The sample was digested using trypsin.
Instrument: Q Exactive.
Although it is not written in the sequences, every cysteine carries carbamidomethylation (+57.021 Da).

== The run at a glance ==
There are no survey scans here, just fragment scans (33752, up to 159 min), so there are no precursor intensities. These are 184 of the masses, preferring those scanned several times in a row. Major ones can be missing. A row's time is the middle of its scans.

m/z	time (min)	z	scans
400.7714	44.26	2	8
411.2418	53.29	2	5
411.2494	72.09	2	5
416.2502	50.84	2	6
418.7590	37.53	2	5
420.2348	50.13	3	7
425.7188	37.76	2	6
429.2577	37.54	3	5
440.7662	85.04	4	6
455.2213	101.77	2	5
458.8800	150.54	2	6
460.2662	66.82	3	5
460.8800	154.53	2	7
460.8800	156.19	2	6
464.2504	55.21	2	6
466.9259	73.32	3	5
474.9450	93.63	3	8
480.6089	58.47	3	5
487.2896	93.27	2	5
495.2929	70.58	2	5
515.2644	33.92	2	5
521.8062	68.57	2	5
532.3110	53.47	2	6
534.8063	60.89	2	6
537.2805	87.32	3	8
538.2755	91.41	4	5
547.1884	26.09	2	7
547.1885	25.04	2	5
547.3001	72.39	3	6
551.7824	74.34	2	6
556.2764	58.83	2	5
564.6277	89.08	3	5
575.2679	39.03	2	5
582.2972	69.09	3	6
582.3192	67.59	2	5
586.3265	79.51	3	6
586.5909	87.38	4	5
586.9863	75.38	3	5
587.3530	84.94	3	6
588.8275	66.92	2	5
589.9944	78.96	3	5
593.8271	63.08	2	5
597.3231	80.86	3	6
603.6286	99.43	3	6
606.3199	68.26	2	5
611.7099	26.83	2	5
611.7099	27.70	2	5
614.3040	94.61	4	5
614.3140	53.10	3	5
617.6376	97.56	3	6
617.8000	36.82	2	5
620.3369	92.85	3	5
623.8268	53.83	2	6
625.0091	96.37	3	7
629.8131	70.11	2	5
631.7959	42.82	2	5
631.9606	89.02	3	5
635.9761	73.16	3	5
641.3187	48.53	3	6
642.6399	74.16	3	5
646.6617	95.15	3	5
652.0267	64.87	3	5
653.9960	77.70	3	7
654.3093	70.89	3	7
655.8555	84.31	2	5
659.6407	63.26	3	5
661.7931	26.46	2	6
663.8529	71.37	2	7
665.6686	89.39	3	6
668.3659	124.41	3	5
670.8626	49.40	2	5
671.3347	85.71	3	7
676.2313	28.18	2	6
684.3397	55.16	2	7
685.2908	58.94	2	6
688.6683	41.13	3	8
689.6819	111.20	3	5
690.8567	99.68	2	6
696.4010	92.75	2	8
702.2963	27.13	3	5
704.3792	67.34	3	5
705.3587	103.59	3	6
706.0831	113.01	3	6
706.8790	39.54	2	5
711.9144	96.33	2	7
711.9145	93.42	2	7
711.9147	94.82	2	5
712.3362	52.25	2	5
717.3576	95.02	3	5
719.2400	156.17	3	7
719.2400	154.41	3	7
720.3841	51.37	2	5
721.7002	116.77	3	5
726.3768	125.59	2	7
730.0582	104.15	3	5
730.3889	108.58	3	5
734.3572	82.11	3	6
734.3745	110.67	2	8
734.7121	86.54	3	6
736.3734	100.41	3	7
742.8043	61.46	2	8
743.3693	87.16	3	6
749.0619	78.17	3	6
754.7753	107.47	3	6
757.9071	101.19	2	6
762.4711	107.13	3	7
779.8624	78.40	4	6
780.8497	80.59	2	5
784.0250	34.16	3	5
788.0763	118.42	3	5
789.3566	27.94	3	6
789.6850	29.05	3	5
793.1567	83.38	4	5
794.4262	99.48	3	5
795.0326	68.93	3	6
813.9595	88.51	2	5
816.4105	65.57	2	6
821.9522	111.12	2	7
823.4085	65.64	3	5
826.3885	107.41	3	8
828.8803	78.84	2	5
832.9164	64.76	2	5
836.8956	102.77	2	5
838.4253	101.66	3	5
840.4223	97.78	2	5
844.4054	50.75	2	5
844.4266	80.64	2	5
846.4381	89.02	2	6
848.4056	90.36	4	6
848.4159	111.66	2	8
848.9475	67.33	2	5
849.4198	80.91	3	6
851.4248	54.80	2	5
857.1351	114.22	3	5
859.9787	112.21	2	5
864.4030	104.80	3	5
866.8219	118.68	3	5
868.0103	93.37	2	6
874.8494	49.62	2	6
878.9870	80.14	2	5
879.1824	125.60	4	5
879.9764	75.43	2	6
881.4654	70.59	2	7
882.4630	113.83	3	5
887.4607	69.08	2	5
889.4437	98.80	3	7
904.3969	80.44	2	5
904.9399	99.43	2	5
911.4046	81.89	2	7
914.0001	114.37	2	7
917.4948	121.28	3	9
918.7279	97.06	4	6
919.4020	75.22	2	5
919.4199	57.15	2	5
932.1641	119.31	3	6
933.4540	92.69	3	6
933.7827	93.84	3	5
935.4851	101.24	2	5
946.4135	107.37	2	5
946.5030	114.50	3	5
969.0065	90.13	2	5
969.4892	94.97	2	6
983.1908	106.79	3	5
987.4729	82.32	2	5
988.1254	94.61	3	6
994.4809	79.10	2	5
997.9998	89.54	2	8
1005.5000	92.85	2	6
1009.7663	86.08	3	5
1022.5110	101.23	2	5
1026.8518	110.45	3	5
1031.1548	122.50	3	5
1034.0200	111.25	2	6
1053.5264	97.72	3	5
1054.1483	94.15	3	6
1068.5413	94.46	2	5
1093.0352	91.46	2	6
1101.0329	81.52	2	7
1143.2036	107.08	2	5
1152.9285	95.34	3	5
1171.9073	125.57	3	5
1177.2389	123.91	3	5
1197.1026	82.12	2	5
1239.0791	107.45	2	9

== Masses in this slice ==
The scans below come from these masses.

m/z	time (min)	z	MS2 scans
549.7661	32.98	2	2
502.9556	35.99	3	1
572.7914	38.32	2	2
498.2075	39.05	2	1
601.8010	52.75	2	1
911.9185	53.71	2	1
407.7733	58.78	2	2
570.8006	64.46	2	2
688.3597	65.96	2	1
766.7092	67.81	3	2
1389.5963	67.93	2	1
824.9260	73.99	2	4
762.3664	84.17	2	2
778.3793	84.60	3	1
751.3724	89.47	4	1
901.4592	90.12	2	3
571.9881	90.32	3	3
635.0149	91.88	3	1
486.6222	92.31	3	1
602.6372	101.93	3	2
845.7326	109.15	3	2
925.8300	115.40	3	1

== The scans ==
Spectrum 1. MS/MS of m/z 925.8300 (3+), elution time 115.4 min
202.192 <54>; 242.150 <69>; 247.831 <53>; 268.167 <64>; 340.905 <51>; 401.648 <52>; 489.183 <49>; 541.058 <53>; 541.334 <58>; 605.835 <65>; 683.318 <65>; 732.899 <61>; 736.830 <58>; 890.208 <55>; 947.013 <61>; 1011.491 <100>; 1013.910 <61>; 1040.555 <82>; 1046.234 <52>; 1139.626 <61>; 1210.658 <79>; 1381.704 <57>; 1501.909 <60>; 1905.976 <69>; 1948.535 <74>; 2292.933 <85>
Proposed sequence: TRLCELPVAVAAIQQLSQIYNCVK with an M+1 precursor
Probability: 60%
Annotated peaks:
- 242.150: int. AVA
- 268.167: int. PVA
- 605.835: b11^2+
- 683.318: y5
- 1011.491: y8
- 1040.555: b9
- 1139.626: b10
- 1210.658: b11

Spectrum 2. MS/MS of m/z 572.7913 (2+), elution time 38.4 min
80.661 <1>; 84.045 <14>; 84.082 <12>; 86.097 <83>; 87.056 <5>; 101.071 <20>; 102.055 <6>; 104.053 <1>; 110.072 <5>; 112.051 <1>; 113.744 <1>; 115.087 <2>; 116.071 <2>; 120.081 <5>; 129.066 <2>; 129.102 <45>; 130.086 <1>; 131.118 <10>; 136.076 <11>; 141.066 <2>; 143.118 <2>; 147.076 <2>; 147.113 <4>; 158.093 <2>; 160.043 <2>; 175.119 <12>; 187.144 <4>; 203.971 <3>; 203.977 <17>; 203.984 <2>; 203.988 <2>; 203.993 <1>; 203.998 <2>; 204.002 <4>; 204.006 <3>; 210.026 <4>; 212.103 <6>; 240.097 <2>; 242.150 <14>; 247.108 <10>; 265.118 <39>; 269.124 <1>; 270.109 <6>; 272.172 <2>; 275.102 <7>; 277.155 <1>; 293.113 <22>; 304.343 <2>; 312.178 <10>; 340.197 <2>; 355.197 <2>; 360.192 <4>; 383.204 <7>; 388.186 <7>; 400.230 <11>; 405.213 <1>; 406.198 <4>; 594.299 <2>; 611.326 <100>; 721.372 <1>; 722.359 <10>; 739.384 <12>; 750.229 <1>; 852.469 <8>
Proposed sequence: EYLQPNPGAR
Probability: 99%
Annotated peaks:
- 84.045: E-H2O immonium
- 86.097: L/I immonium
- 87.056: N immonium
- 101.071: Q immonium
- 102.055: a1
- 129.066: int. GA
- 136.076: Y immonium
- 158.093: y1-NH3
- 175.119: y1
- 212.103: int. PN
- 242.150: int. LQ
- 265.118: a2
- 269.124: int. NPG
- 275.102: b2-H2O
- 277.155: int. YL
- 293.113: b2
- 383.204: y4-NH3
- 388.186: b3-H2O
- 400.230: y4
- 405.213: int. YLQ
- 406.198: b3
- 594.299: y6-NH3
- 611.326: y6
- 722.359: y7-NH3
- 739.384: y7
- 852.469: y8

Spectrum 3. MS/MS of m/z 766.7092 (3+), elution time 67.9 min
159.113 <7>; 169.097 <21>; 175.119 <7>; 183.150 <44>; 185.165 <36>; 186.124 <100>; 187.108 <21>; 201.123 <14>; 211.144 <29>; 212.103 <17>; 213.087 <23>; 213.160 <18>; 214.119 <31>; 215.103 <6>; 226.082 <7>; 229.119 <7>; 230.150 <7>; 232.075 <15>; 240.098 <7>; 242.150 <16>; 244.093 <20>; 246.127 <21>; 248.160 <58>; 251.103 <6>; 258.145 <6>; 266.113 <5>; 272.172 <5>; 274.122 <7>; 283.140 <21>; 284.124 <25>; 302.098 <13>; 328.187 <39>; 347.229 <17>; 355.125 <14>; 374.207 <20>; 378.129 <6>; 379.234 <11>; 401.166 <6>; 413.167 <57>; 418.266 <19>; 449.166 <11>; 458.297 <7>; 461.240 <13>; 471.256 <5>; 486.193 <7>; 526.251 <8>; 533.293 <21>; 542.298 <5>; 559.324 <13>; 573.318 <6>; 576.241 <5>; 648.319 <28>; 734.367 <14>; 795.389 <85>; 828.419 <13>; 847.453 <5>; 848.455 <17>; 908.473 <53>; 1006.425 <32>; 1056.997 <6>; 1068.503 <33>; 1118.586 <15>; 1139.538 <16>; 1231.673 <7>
Proposed sequence: GKPIYSVNEGNACLFDDAVTK
Probability: 99%
Annotated peaks:
- 159.113: int. SV-CO
- 169.097: b2-NH3
- 183.150: int. PI-CO
- 186.124: b2
- 187.108: int. SV
- 201.123: y4-NH3^2+
- 211.144: int. PI
- 214.119: int. VN
- 226.082: int. NE-H2O
- 230.150: y2-H2O
- 232.075: int. AC
- 244.093: int. NE
- 246.127: int. CL-CO
- 248.160: y2
- 251.103: int. YS
- 258.145: y5-H2O^2+
- 274.122: int. CL
- 302.098: int. DDA
- 347.229: y3
- 374.207: int. PIY
- 378.129: int. FDD
- 379.234: b4-NH3
- 401.166: int. DDAV
- 418.266: y4
- 449.166: int. FDDA
- 461.240: int. PIYS
- 533.293: y5
- 542.298: b5-NH3
- 559.324: b5
- 648.319: y6
- 795.389: y7
- 908.473: y8
- 1056.997: y19^2+
- 1068.503: y9
- 1139.538: y10

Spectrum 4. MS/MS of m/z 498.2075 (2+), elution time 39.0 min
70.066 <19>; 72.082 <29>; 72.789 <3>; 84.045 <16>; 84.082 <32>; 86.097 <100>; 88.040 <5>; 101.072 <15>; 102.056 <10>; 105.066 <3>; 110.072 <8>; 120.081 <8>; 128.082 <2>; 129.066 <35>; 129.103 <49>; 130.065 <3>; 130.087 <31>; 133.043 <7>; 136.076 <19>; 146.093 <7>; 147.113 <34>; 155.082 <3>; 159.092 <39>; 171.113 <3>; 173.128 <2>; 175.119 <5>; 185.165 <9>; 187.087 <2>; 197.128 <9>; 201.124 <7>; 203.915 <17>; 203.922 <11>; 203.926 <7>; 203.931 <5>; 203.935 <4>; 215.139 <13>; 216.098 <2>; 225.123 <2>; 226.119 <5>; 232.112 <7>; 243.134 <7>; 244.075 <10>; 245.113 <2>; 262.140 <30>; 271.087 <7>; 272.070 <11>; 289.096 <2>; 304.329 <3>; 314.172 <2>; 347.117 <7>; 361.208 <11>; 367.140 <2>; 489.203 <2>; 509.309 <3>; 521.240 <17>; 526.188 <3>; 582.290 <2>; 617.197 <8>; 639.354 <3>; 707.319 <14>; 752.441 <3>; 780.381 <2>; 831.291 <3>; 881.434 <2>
Proposed sequence: QCWCVDK
Probability: 95%
Annotated peaks:
- 72.082: V immonium
- 84.045: Q-NH3 immonium
- 84.082: K-NH3 immonium
- 88.040: D immonium
- 101.072: a1
- 129.103: y1-H2O
- 130.087: y1-NH3
- 133.043: C(cam) immonium
- 147.113: y1
- 159.092: W immonium
- 245.113: y2-NH3
- 262.140: y2
- 271.087: b2-H2O
- 272.070: b2-NH3
- 289.096: b2
- 361.208: y3
- 489.203: p-H2O^2+
- 521.240: y4
- 617.197: b4-H2O
- 707.319: y5
- 831.291: b6-H2O

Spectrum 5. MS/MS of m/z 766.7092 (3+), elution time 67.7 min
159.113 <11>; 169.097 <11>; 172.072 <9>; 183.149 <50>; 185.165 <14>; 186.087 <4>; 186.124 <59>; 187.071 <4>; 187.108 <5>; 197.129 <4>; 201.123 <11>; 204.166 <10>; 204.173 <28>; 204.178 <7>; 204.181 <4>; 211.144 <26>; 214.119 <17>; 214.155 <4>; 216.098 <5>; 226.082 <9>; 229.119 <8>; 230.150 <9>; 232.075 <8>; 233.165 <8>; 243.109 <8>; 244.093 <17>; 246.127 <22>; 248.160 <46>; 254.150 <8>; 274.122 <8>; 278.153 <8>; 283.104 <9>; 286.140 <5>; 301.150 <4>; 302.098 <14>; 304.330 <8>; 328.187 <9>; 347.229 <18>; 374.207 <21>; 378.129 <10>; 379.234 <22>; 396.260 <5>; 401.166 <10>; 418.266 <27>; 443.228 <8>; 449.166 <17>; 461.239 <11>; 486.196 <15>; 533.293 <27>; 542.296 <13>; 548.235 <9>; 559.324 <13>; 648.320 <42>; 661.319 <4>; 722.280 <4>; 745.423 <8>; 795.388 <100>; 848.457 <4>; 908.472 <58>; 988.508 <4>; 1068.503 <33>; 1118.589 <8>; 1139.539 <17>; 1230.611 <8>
Same precursor as scan 3 and at about the same time. Shared peaks include that scan's y3, y4, y5, y6, y7, y8, y9 and y10.
Proposed sequence: GKPIYSVNEGNACLFDDAVTK
Probability: 99%
Annotated peaks:
- 159.113: int. SV-CO
- 169.097: b2-NH3
- 172.072: int. GN
- 183.149: int. PI-CO
- 186.087: int. NA
- 186.124: b2
- 187.071: int. EG
- 187.108: int. SV
- 201.123: y4-NH3^2+
- 211.144: int. PI
- 214.119: int. VN
- 216.098: int. NE-CO
- 226.082: int. NE-H2O
- 230.150: y2-H2O
- 232.075: int. AC
- 243.109: int. GNA
- 244.093: int. NE
- 246.127: int. CL-CO
- 248.160: y2
- 274.122: int. CL
- 286.140: int. DAV
- 301.150: int. SVN
- 302.098: int. DDA
- 347.229: y3
- 374.207: int. PIY
- 378.129: int. FDD
- 379.234: b4-NH3
- 396.260: b4
- 401.166: int. DDAV
- 418.266: y4
- 449.166: int. FDDA
- 461.239: int. PIYS
- 533.293: y5
- 542.296: b5-NH3
- 559.324: b5
- 648.320: y6
- 745.423: b7
- 795.388: y7
- 908.472: y8
- 988.508: b9
- 1068.503: y9
- 1139.539: y10
- 1230.611: b12

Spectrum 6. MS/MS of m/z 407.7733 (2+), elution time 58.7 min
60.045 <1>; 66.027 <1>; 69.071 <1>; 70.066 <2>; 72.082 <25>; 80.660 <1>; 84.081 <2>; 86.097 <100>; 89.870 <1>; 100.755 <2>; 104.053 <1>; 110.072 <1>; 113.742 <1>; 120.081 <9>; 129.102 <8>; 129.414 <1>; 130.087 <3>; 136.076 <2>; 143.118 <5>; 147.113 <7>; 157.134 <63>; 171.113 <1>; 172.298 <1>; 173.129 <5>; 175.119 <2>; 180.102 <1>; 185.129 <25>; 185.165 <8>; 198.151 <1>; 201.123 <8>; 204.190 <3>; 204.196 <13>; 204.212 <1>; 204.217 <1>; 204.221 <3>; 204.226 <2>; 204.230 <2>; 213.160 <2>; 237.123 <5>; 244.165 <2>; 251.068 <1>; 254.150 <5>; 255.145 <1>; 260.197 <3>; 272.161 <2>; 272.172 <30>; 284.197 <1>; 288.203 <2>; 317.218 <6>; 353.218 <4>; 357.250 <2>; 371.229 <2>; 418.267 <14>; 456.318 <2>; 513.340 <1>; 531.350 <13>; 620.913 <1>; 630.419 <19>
Proposed sequence: ALVLTGIK
Probability: 95%
Annotated peaks:
- 72.082: V immonium
- 84.081: K-NH3 immonium
- 86.097: L/I immonium
- 129.102: y1-H2O
- 130.087: y1-NH3
- 143.118: int. GI-CO
- 147.113: y1
- 157.134: a2
- 171.113: int. GI
- 185.129: b2
- 185.165: int. LV-CO
- 201.123: y4-NH3^2+
- 213.160: int. LV
- 254.150: int. LTG-H2O
- 260.197: y2
- 272.161: int. LTG
- 284.197: b3
- 317.218: y3
- 371.229: int. VLTG
- 418.267: y4
- 513.340: y5-H2O
- 531.350: y5
- 630.419: y6

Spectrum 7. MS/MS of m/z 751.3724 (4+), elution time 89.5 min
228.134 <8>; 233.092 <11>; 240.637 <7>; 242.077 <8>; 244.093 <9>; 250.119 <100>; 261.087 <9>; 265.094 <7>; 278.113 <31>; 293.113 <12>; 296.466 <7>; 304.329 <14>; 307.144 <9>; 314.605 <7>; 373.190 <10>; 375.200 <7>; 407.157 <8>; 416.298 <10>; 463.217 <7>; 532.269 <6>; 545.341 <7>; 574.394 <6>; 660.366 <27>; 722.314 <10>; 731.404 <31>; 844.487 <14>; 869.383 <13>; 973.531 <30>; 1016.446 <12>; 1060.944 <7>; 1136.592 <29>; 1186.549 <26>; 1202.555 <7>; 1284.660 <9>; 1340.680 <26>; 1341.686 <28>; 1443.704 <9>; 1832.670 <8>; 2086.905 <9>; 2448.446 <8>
Proposed sequence: NYEGQRPCNLAENLGFYELADEIRK with an M+3 precursor
Probability: 80%
Annotated peaks:
- 228.134: int. NL
- 244.093: int. EN
- 250.119: a2
- 261.087: b2-NH3
- 278.113: b2
- 293.113: int. YE
- 407.157: b3
- 416.298: y3
- 545.341: y4
- 660.366: y5
- 731.404: y6
- 844.487: y7
- 973.531: y8
- 1136.592: y9
- 1340.680: y11
- 1341.686: y11 13C

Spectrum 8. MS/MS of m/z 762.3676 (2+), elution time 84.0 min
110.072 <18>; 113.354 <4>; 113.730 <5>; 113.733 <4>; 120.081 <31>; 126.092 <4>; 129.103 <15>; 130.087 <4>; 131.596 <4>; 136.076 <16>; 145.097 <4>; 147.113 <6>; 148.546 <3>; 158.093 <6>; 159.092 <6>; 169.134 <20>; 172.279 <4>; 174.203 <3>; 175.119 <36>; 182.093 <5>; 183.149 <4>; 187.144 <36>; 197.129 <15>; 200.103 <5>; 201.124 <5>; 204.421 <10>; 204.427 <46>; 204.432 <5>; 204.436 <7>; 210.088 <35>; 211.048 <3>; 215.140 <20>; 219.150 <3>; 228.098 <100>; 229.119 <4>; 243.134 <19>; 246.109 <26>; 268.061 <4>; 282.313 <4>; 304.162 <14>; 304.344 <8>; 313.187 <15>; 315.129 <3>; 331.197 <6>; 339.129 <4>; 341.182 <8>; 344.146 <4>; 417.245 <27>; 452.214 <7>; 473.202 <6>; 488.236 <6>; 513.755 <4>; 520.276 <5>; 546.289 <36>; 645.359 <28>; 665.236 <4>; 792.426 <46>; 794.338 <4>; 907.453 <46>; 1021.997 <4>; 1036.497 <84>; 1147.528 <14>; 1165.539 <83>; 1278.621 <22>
Proposed sequence: GSTLEEDFVELER
Probability: 99%
Annotated peaks:
- 120.081: F immonium
- 158.093: y1-NH3
- 175.119: y1
- 187.144: int. TL-CO
- 197.129: int. TL-H2O
- 201.124: int. VE-CO
- 215.140: int. TL
- 228.098: b3-H2O
- 229.119: int. VE
- 243.134: int. LE
- 246.109: b3
- 304.162: y2
- 341.182: b4-H2O
- 417.245: y3
- 488.236: b5
- 546.289: y4
- 645.359: y5
- 792.426: y6
- 907.453: y7
- 1036.497: y8
- 1147.528: y9-H2O
- 1165.539: y9
- 1278.621: y10

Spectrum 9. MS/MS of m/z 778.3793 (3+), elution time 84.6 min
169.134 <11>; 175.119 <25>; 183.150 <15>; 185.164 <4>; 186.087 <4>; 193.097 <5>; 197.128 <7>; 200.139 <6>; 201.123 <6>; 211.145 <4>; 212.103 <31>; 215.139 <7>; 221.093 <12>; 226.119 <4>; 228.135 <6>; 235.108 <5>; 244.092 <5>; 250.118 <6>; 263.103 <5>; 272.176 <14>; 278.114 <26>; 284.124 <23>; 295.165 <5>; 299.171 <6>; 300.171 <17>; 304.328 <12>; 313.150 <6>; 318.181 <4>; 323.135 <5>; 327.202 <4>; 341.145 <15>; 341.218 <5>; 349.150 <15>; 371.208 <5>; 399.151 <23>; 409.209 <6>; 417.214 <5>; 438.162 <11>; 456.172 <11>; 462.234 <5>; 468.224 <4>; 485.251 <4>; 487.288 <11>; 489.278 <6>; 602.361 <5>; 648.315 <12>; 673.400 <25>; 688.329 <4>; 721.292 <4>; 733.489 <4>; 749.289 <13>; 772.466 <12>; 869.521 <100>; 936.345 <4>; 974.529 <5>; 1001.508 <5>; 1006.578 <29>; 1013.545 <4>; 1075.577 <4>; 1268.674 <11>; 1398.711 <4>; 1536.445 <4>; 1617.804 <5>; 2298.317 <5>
Proposed sequence: GPGEDFIGYEFDHPVAINSIR
Probability: 99%
Annotated peaks:
- 169.134: int. PV-CO
- 175.119: y1
- 193.097: int. GY-CO
- 197.128: int. PV
- 200.139: int. IN-CO
- 201.123: int. SI
- 212.103: b3
- 221.093: int. GY
- 228.135: int. IN
- 235.108: int. DF-CO
- 263.103: int. DF
- 284.124: int. PGE
- 299.171: int. AIN
- 313.150: a4
- 318.181: int. FIG
- 323.135: b4-H2O
- 341.145: b4
- 399.151: int. PGED
- 438.162: b5-H2O
- 456.172: b5
- 489.278: y4
- 602.361: y5
- 673.400: y6
- 772.466: y7
- 869.521: y8
- 1006.578: y9
- 1268.674: y11
- 1617.804: y14

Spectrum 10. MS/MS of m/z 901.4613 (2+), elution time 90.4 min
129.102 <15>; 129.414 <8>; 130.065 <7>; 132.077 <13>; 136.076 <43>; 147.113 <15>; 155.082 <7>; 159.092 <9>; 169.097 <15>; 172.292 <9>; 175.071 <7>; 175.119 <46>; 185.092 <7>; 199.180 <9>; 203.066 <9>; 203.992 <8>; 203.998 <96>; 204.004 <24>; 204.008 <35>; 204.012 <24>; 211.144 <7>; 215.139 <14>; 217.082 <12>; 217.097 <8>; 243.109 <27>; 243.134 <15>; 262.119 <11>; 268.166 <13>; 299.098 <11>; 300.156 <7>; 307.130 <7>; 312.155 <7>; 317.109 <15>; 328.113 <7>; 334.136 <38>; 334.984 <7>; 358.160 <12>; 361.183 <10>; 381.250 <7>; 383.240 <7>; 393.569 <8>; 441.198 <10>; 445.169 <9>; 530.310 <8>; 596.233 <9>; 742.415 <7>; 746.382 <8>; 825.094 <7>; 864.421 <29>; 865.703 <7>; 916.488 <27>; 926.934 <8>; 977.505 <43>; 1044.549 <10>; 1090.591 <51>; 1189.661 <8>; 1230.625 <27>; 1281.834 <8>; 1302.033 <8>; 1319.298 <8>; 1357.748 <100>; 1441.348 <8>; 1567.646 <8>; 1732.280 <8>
Proposed sequence: LEDTLWQGLTDFHVK
Probability: 99%
Annotated peaks:
- 129.102: y1-H2O
- 147.113: y1
- 159.092: W immonium
- 215.139: a2
- 243.134: b2
- 358.160: b3
- 383.240: y3
- 441.198: b4-H2O
- 530.310: y4
- 746.382: y6
- 916.488: y8
- 1044.549: y9
- 1230.625: y10

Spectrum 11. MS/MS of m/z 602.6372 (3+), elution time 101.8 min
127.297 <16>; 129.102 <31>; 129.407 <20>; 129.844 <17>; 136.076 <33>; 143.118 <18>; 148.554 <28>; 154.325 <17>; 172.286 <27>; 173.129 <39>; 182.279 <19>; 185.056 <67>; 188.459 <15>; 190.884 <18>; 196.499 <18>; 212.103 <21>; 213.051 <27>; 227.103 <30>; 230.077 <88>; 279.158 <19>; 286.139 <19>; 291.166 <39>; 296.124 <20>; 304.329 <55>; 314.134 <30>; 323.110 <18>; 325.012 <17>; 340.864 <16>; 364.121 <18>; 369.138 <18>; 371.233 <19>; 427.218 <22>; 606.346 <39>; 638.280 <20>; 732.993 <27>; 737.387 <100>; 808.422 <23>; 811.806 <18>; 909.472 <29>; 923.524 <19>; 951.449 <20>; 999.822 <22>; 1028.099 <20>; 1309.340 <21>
Proposed sequence: DNPESLIQTAMTTLGSK
Probability: 90%
Annotated peaks:
- 129.102: y1-H2O
- 213.051: b2-NH3
- 230.077: b2
- 291.166: y3
- 296.124: int. PES-H2O
- 314.134: int. PES
- 427.218: int. PESL
- 606.346: y6
- 638.280: b6-H2O
- 737.387: y7
- 808.422: y8
- 909.472: y9

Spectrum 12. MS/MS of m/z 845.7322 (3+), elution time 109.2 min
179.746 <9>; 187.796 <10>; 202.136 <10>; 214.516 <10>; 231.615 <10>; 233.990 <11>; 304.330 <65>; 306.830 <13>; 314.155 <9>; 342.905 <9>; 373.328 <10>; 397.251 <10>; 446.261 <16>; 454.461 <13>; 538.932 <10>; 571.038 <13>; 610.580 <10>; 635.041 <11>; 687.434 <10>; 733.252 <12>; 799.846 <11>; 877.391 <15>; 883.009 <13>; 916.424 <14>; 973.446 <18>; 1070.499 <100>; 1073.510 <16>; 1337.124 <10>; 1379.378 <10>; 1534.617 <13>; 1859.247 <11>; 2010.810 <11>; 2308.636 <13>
Proposed sequence: MPSWFDILTLNM[Oxidation]PGPEDEEGIK
Probability: 60%
Annotated peaks:
- 446.261: y4
- 877.391: b7
- 916.424: y8
- 973.446: y9
- 1070.499: y10
- 1073.510: b9-H2O

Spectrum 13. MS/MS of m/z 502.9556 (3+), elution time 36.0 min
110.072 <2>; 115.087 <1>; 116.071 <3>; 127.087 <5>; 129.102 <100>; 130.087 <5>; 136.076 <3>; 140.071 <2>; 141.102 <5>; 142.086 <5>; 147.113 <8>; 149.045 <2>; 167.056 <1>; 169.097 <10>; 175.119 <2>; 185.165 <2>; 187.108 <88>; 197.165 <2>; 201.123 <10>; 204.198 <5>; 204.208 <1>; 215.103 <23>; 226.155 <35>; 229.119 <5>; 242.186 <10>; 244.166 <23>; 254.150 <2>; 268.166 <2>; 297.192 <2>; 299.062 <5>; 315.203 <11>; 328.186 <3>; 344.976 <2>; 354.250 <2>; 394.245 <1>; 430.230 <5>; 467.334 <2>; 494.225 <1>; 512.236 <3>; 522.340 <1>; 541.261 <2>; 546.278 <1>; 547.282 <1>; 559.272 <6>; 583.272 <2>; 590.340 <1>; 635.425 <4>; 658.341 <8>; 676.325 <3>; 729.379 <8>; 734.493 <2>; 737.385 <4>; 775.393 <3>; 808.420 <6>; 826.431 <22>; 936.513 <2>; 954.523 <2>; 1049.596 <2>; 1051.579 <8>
Proposed sequence: DVLKPKPAVEDAPK
Probability: 99%
Annotated peaks:
- 129.102: y1-H2O
- 130.087: y1-NH3
- 141.102: int. PA-CO
- 147.113: y1
- 169.097: int. PA
- 187.108: a2
- 201.123: int. VE-CO
- 215.103: b2
- 226.155: y2-H2O
- 229.119: int. VE
- 242.186: int. LK
- 244.166: y2
- 268.166: b5-H2O^2+
- 297.192: y3-H2O
- 315.203: y3
- 328.186: b3
- 354.250: int. KPK
- 394.245: int. PKPA
- 430.230: y4
- 467.334: int. LKPK
- 512.236: int. PAVED
- 541.261: y5-H2O
- 559.272: y5
- 583.272: int. PAVEDA
- 590.340: y11^2+
- 658.341: y6
- 729.379: y7
- 808.420: y8-H2O
- 826.431: y8
- 936.513: y9-H2O
- 954.523: y9
- 1051.579: y10

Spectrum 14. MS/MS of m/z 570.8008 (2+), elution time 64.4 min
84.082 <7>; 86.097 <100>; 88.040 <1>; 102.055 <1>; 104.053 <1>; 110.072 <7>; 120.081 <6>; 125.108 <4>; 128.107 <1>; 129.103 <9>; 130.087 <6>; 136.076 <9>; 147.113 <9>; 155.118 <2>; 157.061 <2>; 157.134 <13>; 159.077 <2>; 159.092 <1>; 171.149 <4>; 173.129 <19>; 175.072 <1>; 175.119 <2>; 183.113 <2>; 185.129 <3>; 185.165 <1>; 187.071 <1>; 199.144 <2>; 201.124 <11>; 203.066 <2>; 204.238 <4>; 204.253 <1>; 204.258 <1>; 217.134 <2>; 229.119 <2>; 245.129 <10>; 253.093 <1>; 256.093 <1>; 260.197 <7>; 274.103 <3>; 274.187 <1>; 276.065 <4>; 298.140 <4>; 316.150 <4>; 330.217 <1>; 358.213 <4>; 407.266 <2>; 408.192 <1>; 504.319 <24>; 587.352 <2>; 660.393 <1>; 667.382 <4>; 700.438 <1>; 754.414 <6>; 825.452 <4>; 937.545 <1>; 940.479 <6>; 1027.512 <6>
Proposed sequence: LSDASYPFLK
Probability: 50%
Close rivals: LSDASYPFIK (50%)
These differ only by I and L, which have the same mass.
Annotated peaks under the best match:
- 84.082: K-NH3 immonium
- 86.097: L/I immonium
- 88.040: D immonium
- 120.081: F immonium
- 129.103: y1-H2O
- 130.087: y1-NH3
- 136.076: Y immonium
- 147.113: y1
- 159.077: int. AS
- 173.129: a2
- 175.072: int. SD-CO
- 183.113: b2-H2O
- 187.071: int. DA
- 201.124: b2
- 203.066: int. SD
- 217.134: int. PF-CO
- 245.129: int. PF
- 256.093: int. SDA-H2O
- 260.197: y2
- 274.103: int. SDA
- 298.140: b3-H2O
- 316.150: b3
- 358.213: int. PFL
- 407.266: y3
- 408.192: int. YPF
- 504.319: y4
- 667.382: y5
- 754.414: y6
- 825.452: y7
- 940.479: y8
- 1027.512: y9

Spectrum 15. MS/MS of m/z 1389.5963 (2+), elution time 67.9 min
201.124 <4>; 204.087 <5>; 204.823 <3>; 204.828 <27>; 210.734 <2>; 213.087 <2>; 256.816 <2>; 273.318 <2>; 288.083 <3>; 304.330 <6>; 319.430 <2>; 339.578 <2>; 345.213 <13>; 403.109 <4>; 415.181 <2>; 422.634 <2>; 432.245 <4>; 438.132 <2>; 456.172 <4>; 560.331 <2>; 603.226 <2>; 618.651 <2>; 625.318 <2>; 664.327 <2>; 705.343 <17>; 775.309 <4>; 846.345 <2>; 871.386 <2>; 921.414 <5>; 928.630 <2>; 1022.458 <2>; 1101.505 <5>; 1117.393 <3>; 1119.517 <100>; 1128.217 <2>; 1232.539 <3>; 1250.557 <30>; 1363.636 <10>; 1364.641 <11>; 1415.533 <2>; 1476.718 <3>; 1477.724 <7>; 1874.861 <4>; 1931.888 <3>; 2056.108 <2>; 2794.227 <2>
Proposed sequence: SIDDGDEDGPDGELLMPTTDGSESPTK
Probability: 99%
Annotated peaks:
- 201.124: b2
- 213.087: int. PD
- 288.083: int. DDG
- 345.213: y3
- 403.109: int. DDGD
- 415.181: int. DGEL
- 432.245: y4
- 603.226: b6
- 625.318: int. PDGELL
- 705.343: y7
- 921.414: y9
- 1022.458: y10
- 1101.505: y11-H2O
- 1119.517: y11
- 1232.539: y12-H2O
- 1250.557: y12
- 1363.636: y13
- 1364.641: y13 13C
- 1415.533: b14
- 1476.718: y14
- 1874.861: y18
- 1931.888: y19

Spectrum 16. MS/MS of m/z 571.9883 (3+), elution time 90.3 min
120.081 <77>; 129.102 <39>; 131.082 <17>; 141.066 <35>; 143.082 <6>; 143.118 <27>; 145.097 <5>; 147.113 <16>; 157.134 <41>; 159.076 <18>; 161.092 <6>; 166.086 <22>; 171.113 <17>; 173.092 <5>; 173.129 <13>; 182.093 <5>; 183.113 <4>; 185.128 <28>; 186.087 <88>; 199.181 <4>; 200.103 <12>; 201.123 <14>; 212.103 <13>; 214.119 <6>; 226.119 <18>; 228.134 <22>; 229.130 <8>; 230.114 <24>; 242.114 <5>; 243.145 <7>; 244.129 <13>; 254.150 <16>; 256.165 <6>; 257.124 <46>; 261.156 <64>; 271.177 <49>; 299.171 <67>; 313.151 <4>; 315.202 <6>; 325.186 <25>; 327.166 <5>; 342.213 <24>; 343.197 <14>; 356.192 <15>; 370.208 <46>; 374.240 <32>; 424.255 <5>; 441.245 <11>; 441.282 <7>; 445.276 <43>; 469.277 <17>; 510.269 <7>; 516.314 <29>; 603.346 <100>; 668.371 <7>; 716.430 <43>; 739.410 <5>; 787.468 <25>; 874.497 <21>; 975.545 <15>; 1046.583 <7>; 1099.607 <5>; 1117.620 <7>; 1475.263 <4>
Proposed sequence: GGAIAVQAATSALSAALNK
Probability: 99%
Annotated peaks:
- 129.102: y1-H2O
- 131.082: y2^2+
- 141.066: int. SA-H2O
- 143.082: int. AA
- 143.118: int. AV-CO
- 145.097: int. AT-CO
- 147.113: y1
- 157.134: int. AI-CO
- 159.076: int. SA
- 171.113: int. AV
- 173.092: int. AT
- 173.129: int. LS-CO
- 183.113: int. LS-H2O
- 185.128: int. AI
- 186.087: b3
- 200.103: int. QA
- 201.123: int. LS
- 212.103: int. SAA-H2O
- 228.134: int. VQ
- 230.114: int. SAA
- 243.145: y2-H2O
- 244.129: y2-NH3
- 256.165: int. AIA
- 261.156: y2
- 271.177: a4
- 299.171: b4
- 342.213: a5
- 343.197: int. ALSA
- 370.208: b5
- 374.240: y3
- 441.282: a6
- 445.276: y4
- 469.277: b6
- 516.314: y5
- 603.346: y6
- 668.371: b8
- 716.430: y7
- 739.410: b9
- 787.468: y8
- 874.497: y9
- 975.545: y10
- 1046.583: y11
- 1099.607: y12-H2O
- 1117.620: y12

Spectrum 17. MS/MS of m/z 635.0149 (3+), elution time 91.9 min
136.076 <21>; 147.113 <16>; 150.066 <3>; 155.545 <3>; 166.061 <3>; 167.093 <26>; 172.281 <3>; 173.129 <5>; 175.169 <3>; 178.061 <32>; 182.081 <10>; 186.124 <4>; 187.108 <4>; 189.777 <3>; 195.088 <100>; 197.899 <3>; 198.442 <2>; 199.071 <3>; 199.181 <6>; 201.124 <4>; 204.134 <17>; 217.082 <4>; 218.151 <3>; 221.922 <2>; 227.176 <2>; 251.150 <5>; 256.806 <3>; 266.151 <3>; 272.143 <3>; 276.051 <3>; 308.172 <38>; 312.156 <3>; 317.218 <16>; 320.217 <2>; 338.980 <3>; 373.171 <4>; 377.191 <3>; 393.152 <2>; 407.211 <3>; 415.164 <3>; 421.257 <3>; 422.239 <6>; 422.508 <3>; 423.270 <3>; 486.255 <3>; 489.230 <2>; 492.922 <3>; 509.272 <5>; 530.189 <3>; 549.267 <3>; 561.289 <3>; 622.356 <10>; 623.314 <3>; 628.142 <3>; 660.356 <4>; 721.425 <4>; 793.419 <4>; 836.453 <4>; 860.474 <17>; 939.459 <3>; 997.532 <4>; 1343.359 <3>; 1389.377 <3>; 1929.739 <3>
Proposed sequence: GHLLGSLDLHSLVEDLGK
Probability: 99%
Annotated peaks:
- 147.113: y1
- 167.093: a2
- 173.129: int. SL-CO
- 186.124: y2-H2O
- 187.108: y2-NH3
- 195.088: b2
- 199.181: int. LL-CO
- 201.124: int. SL
- 204.134: y2
- 227.176: int. LL
- 251.150: int. HL
- 272.143: y5-H2O^2+
- 308.172: b3
- 317.218: y3
- 373.171: int. GSLD
- 421.257: b4
- 561.289: y5
- 660.356: y6
- 793.419: b8
- 860.474: y8
- 997.532: y9

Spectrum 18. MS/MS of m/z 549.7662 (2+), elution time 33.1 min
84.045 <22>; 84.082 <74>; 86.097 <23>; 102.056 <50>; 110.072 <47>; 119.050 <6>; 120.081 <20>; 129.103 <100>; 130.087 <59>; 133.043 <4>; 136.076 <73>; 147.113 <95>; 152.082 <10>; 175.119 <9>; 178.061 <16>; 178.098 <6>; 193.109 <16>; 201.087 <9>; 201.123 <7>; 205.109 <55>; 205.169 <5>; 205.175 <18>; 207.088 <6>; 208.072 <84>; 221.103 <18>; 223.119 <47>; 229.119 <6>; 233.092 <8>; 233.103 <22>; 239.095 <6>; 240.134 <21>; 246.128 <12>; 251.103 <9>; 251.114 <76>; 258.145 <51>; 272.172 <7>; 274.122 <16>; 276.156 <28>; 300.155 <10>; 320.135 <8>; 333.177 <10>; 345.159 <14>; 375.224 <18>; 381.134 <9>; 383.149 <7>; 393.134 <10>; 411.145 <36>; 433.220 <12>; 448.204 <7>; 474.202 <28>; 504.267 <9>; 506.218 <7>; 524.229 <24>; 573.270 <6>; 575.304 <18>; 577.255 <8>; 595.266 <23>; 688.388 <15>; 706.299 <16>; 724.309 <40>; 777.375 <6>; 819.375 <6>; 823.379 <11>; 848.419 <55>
Proposed sequence: not identified

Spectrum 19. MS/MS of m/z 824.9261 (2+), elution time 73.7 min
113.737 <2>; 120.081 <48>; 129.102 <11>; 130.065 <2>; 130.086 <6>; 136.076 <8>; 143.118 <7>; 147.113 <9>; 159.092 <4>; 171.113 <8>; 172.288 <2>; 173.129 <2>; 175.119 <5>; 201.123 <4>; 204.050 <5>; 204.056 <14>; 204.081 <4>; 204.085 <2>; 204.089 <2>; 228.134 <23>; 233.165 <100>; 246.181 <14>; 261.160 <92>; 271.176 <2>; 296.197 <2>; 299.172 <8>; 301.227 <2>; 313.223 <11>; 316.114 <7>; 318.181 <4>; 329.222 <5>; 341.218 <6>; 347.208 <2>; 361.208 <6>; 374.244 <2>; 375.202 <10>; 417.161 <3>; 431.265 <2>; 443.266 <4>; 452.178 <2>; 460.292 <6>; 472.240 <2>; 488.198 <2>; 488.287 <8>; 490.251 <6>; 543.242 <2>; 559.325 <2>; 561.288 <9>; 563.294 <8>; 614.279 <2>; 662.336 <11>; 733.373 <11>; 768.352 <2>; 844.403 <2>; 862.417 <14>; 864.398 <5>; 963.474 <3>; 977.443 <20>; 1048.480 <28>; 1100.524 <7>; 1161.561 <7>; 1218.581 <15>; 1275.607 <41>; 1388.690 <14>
Proposed sequence: IFIGGLADEATAEDVK
Probability: 99%
Annotated peaks:
- 120.081: F immonium
- 129.102: y1-H2O
- 130.086: y1-NH3
- 143.118: int. IG-CO
- 147.113: y1
- 171.113: int. IG
- 228.134: int. IGG
- 233.165: a2
- 246.181: y2
- 261.160: b2
- 299.172: int. GGLA
- 316.114: int. ADE
- 318.181: int. FIG
- 341.218: int. IGGL
- 361.208: y3
- 374.244: b3
- 375.202: int. FIGG
- 417.161: int. DEAT
- 431.265: b4
- 460.292: a5
- 472.240: y4-H2O
- 488.287: b5
- 490.251: y4
- 561.288: y5
- 662.336: y6
- 733.373: y7
- 844.403: y8-H2O
- 862.417: y8
- 977.443: y9
- 1048.480: y10
- 1161.561: y11
- 1218.581: y12
- 1275.607: y13
- 1388.690: y14

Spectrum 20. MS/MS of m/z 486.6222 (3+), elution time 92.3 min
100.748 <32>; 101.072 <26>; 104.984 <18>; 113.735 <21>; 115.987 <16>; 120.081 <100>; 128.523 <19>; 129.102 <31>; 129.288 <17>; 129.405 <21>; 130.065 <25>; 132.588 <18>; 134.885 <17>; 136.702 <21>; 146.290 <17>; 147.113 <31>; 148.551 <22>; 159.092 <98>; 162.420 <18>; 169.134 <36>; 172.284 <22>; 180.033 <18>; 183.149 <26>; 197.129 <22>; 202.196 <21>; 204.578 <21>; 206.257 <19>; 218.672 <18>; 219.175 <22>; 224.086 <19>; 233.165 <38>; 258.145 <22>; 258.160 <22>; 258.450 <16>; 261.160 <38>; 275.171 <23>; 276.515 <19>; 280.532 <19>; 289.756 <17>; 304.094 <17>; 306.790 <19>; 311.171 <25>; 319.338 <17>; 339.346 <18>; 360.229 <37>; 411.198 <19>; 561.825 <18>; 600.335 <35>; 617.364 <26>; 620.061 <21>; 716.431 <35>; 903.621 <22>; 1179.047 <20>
Proposed sequence: IFVWPVVQTLQK
Probability: 99%
Annotated peaks:
- 101.072: Q immonium
- 120.081: F immonium
- 129.102: y1-H2O
- 147.113: y1
- 159.092: W immonium
- 233.165: a2
- 258.145: y2-NH3
- 261.160: b2
- 275.171: y2
- 360.229: b3
- 600.335: y5-NH3
- 617.364: y5
- 716.431: y6

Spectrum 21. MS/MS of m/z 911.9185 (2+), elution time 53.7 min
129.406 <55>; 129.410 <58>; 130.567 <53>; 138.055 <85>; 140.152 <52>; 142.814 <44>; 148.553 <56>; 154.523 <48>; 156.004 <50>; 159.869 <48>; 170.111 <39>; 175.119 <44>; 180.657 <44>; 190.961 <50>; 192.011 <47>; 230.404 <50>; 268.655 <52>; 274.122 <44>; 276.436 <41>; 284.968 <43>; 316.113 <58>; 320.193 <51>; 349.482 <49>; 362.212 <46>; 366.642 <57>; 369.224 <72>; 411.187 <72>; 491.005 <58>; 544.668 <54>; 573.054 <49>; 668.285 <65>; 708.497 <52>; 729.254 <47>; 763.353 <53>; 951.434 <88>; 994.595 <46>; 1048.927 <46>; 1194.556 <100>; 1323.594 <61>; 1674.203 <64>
Proposed sequence: EGEIAQ[Deamidated]GSVTSAYCPPR
Probability: 70%
Annotated peaks:
- 175.119: y1
- 316.113: b3
- 369.224: y3
- 411.187: b4-H2O
- 668.285: b7-H2O
- 763.353: y6
- 951.434: y8
- 1194.556: y11
- 1323.594: y12

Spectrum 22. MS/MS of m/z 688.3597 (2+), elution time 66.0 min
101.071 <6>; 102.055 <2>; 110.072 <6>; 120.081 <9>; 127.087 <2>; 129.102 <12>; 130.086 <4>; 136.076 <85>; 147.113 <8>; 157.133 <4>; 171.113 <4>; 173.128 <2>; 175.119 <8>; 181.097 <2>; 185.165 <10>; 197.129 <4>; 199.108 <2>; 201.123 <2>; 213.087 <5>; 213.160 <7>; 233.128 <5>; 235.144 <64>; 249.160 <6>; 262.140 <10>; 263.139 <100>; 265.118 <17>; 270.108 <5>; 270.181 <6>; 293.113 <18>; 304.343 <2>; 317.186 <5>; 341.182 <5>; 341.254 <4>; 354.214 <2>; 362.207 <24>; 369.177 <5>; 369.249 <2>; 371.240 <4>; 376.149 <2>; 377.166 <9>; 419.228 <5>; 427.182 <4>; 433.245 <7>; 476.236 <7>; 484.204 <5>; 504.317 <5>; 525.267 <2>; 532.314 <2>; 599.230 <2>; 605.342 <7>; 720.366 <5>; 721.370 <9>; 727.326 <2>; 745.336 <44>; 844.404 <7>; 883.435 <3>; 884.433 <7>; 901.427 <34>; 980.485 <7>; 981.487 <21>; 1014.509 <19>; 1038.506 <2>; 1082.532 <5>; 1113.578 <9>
Proposed sequence: VYVLGVGPDVDDK
Probability: 99%
Annotated peaks:
- 129.102: y1-H2O
- 130.086: y1-NH3
- 136.076: Y immonium
- 147.113: y1
- 171.113: int. LG
- 185.165: int. VL-CO
- 213.087: int. PD
- 213.160: int. VL
- 235.144: a2
- 262.140: y2
- 263.139: b2
- 270.108: int. GPD
- 270.181: int. VLG
- 362.207: b3
- 369.177: int. VGPD
- 369.249: int. VLGV
- 377.166: y3
- 427.182: int. PDVD
- 433.245: int. YVLG
- 476.236: y4
- 504.317: a5
- 532.314: b5
- 727.326: y7-H2O
- 745.336: y7
- 844.404: y8
- 901.427: y9
- 1014.509: y10
- 1113.578: y11
Probably co-isolated: YETPYDSFPVR [z=2] - y1 175.119, b2 293.113, y3 371.240, y5 605.342, y6 720.366, y7 883.435, y8 980.485

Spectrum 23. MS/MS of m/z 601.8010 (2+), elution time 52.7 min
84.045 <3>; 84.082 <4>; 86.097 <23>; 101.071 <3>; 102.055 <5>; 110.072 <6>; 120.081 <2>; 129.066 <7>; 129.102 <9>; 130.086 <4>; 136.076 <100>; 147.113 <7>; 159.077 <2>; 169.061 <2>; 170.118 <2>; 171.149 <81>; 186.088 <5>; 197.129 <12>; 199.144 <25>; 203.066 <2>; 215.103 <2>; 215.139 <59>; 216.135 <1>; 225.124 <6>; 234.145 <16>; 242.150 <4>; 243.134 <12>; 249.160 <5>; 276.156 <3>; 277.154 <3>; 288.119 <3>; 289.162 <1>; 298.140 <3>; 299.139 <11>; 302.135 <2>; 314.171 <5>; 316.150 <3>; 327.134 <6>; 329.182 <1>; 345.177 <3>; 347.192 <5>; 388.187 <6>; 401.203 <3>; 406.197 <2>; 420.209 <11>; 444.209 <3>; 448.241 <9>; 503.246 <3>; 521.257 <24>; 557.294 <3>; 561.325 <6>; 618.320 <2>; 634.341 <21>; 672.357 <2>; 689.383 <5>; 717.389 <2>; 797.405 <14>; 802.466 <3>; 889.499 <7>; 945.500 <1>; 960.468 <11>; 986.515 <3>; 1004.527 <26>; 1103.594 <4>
Proposed sequence: EIYYITGESK
Probability: 99%
Annotated peaks:
- 84.045: E-H2O immonium
- 84.082: K-NH3 immonium
- 86.097: L/I immonium
- 102.055: a1
- 129.102: y1-H2O
- 130.086: y1-NH3
- 136.076: Y immonium
- 147.113: y1
- 159.077: int. TG
- 215.139: a2
- 216.135: y2-H2O
- 225.124: b2-H2O
- 234.145: y2
- 243.134: b2
- 249.160: int. IY-CO
- 277.154: int. IY
- 288.119: int. TGE
- 299.139: int. YY-CO
- 327.134: int. YY
- 345.177: y3-H2O
- 388.187: b3-H2O
- 406.197: b3
- 420.209: y4
- 503.246: y5-H2O
- 521.257: y5
- 634.341: y6
- 797.405: y7
- 960.468: y8
Probably co-isolated: VVDSLQLTAEK [z=2] - b2 199.144, y2 276.156, b3 314.171, y3 347.192, b4 401.203, y4 448.241, y5 561.325, y6 689.383, y7 802.466, y8 889.499, y9 1004.527, y10 1103.594

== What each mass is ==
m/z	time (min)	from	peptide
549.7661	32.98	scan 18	unknown
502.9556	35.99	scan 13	DVLKPKPAVEDAPK
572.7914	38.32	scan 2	EYLQPNPGAR
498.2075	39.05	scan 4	QCWCVDK
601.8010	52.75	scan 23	EIYYITGESK
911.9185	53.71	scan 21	EGEIAQ[Deamidated]GSVTSAYCPPR (uncertain)
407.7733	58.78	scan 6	ALVLTGIK
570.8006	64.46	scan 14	LSDASYPFLK (I or L uncertain)
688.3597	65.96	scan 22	VYVLGVGPDVDDK
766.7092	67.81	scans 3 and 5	GKPIYSVNEGNACLFDDAVTK
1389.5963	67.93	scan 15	SIDDGDEDGPDGELLMPTTDGSESPTK
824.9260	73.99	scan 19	IFIGGLADEATAEDVK
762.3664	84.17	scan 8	GSTLEEDFVELER
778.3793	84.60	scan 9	GPGEDFIGYEFDHPVAINSIR
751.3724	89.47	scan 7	NYEGQRPCNLAENLGFYELADEIRK with an M+3 precursor (uncertain)
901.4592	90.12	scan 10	LEDTLWQGLTDFHVK
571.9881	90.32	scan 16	GGAIAVQAATSALSAALNK
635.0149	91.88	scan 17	GHLLGSLDLHSLVEDLGK
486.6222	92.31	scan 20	IFVWPVVQTLQK
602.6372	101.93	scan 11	DNPESLIQTAMTTLGSK
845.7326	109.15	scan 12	MPSWFDILTLNM[Oxidation]PGPEDEEGIK (uncertain)
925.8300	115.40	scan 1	TRLCELPVAVAAIQQLSQIYNCVK with an M+1 precursor (uncertain)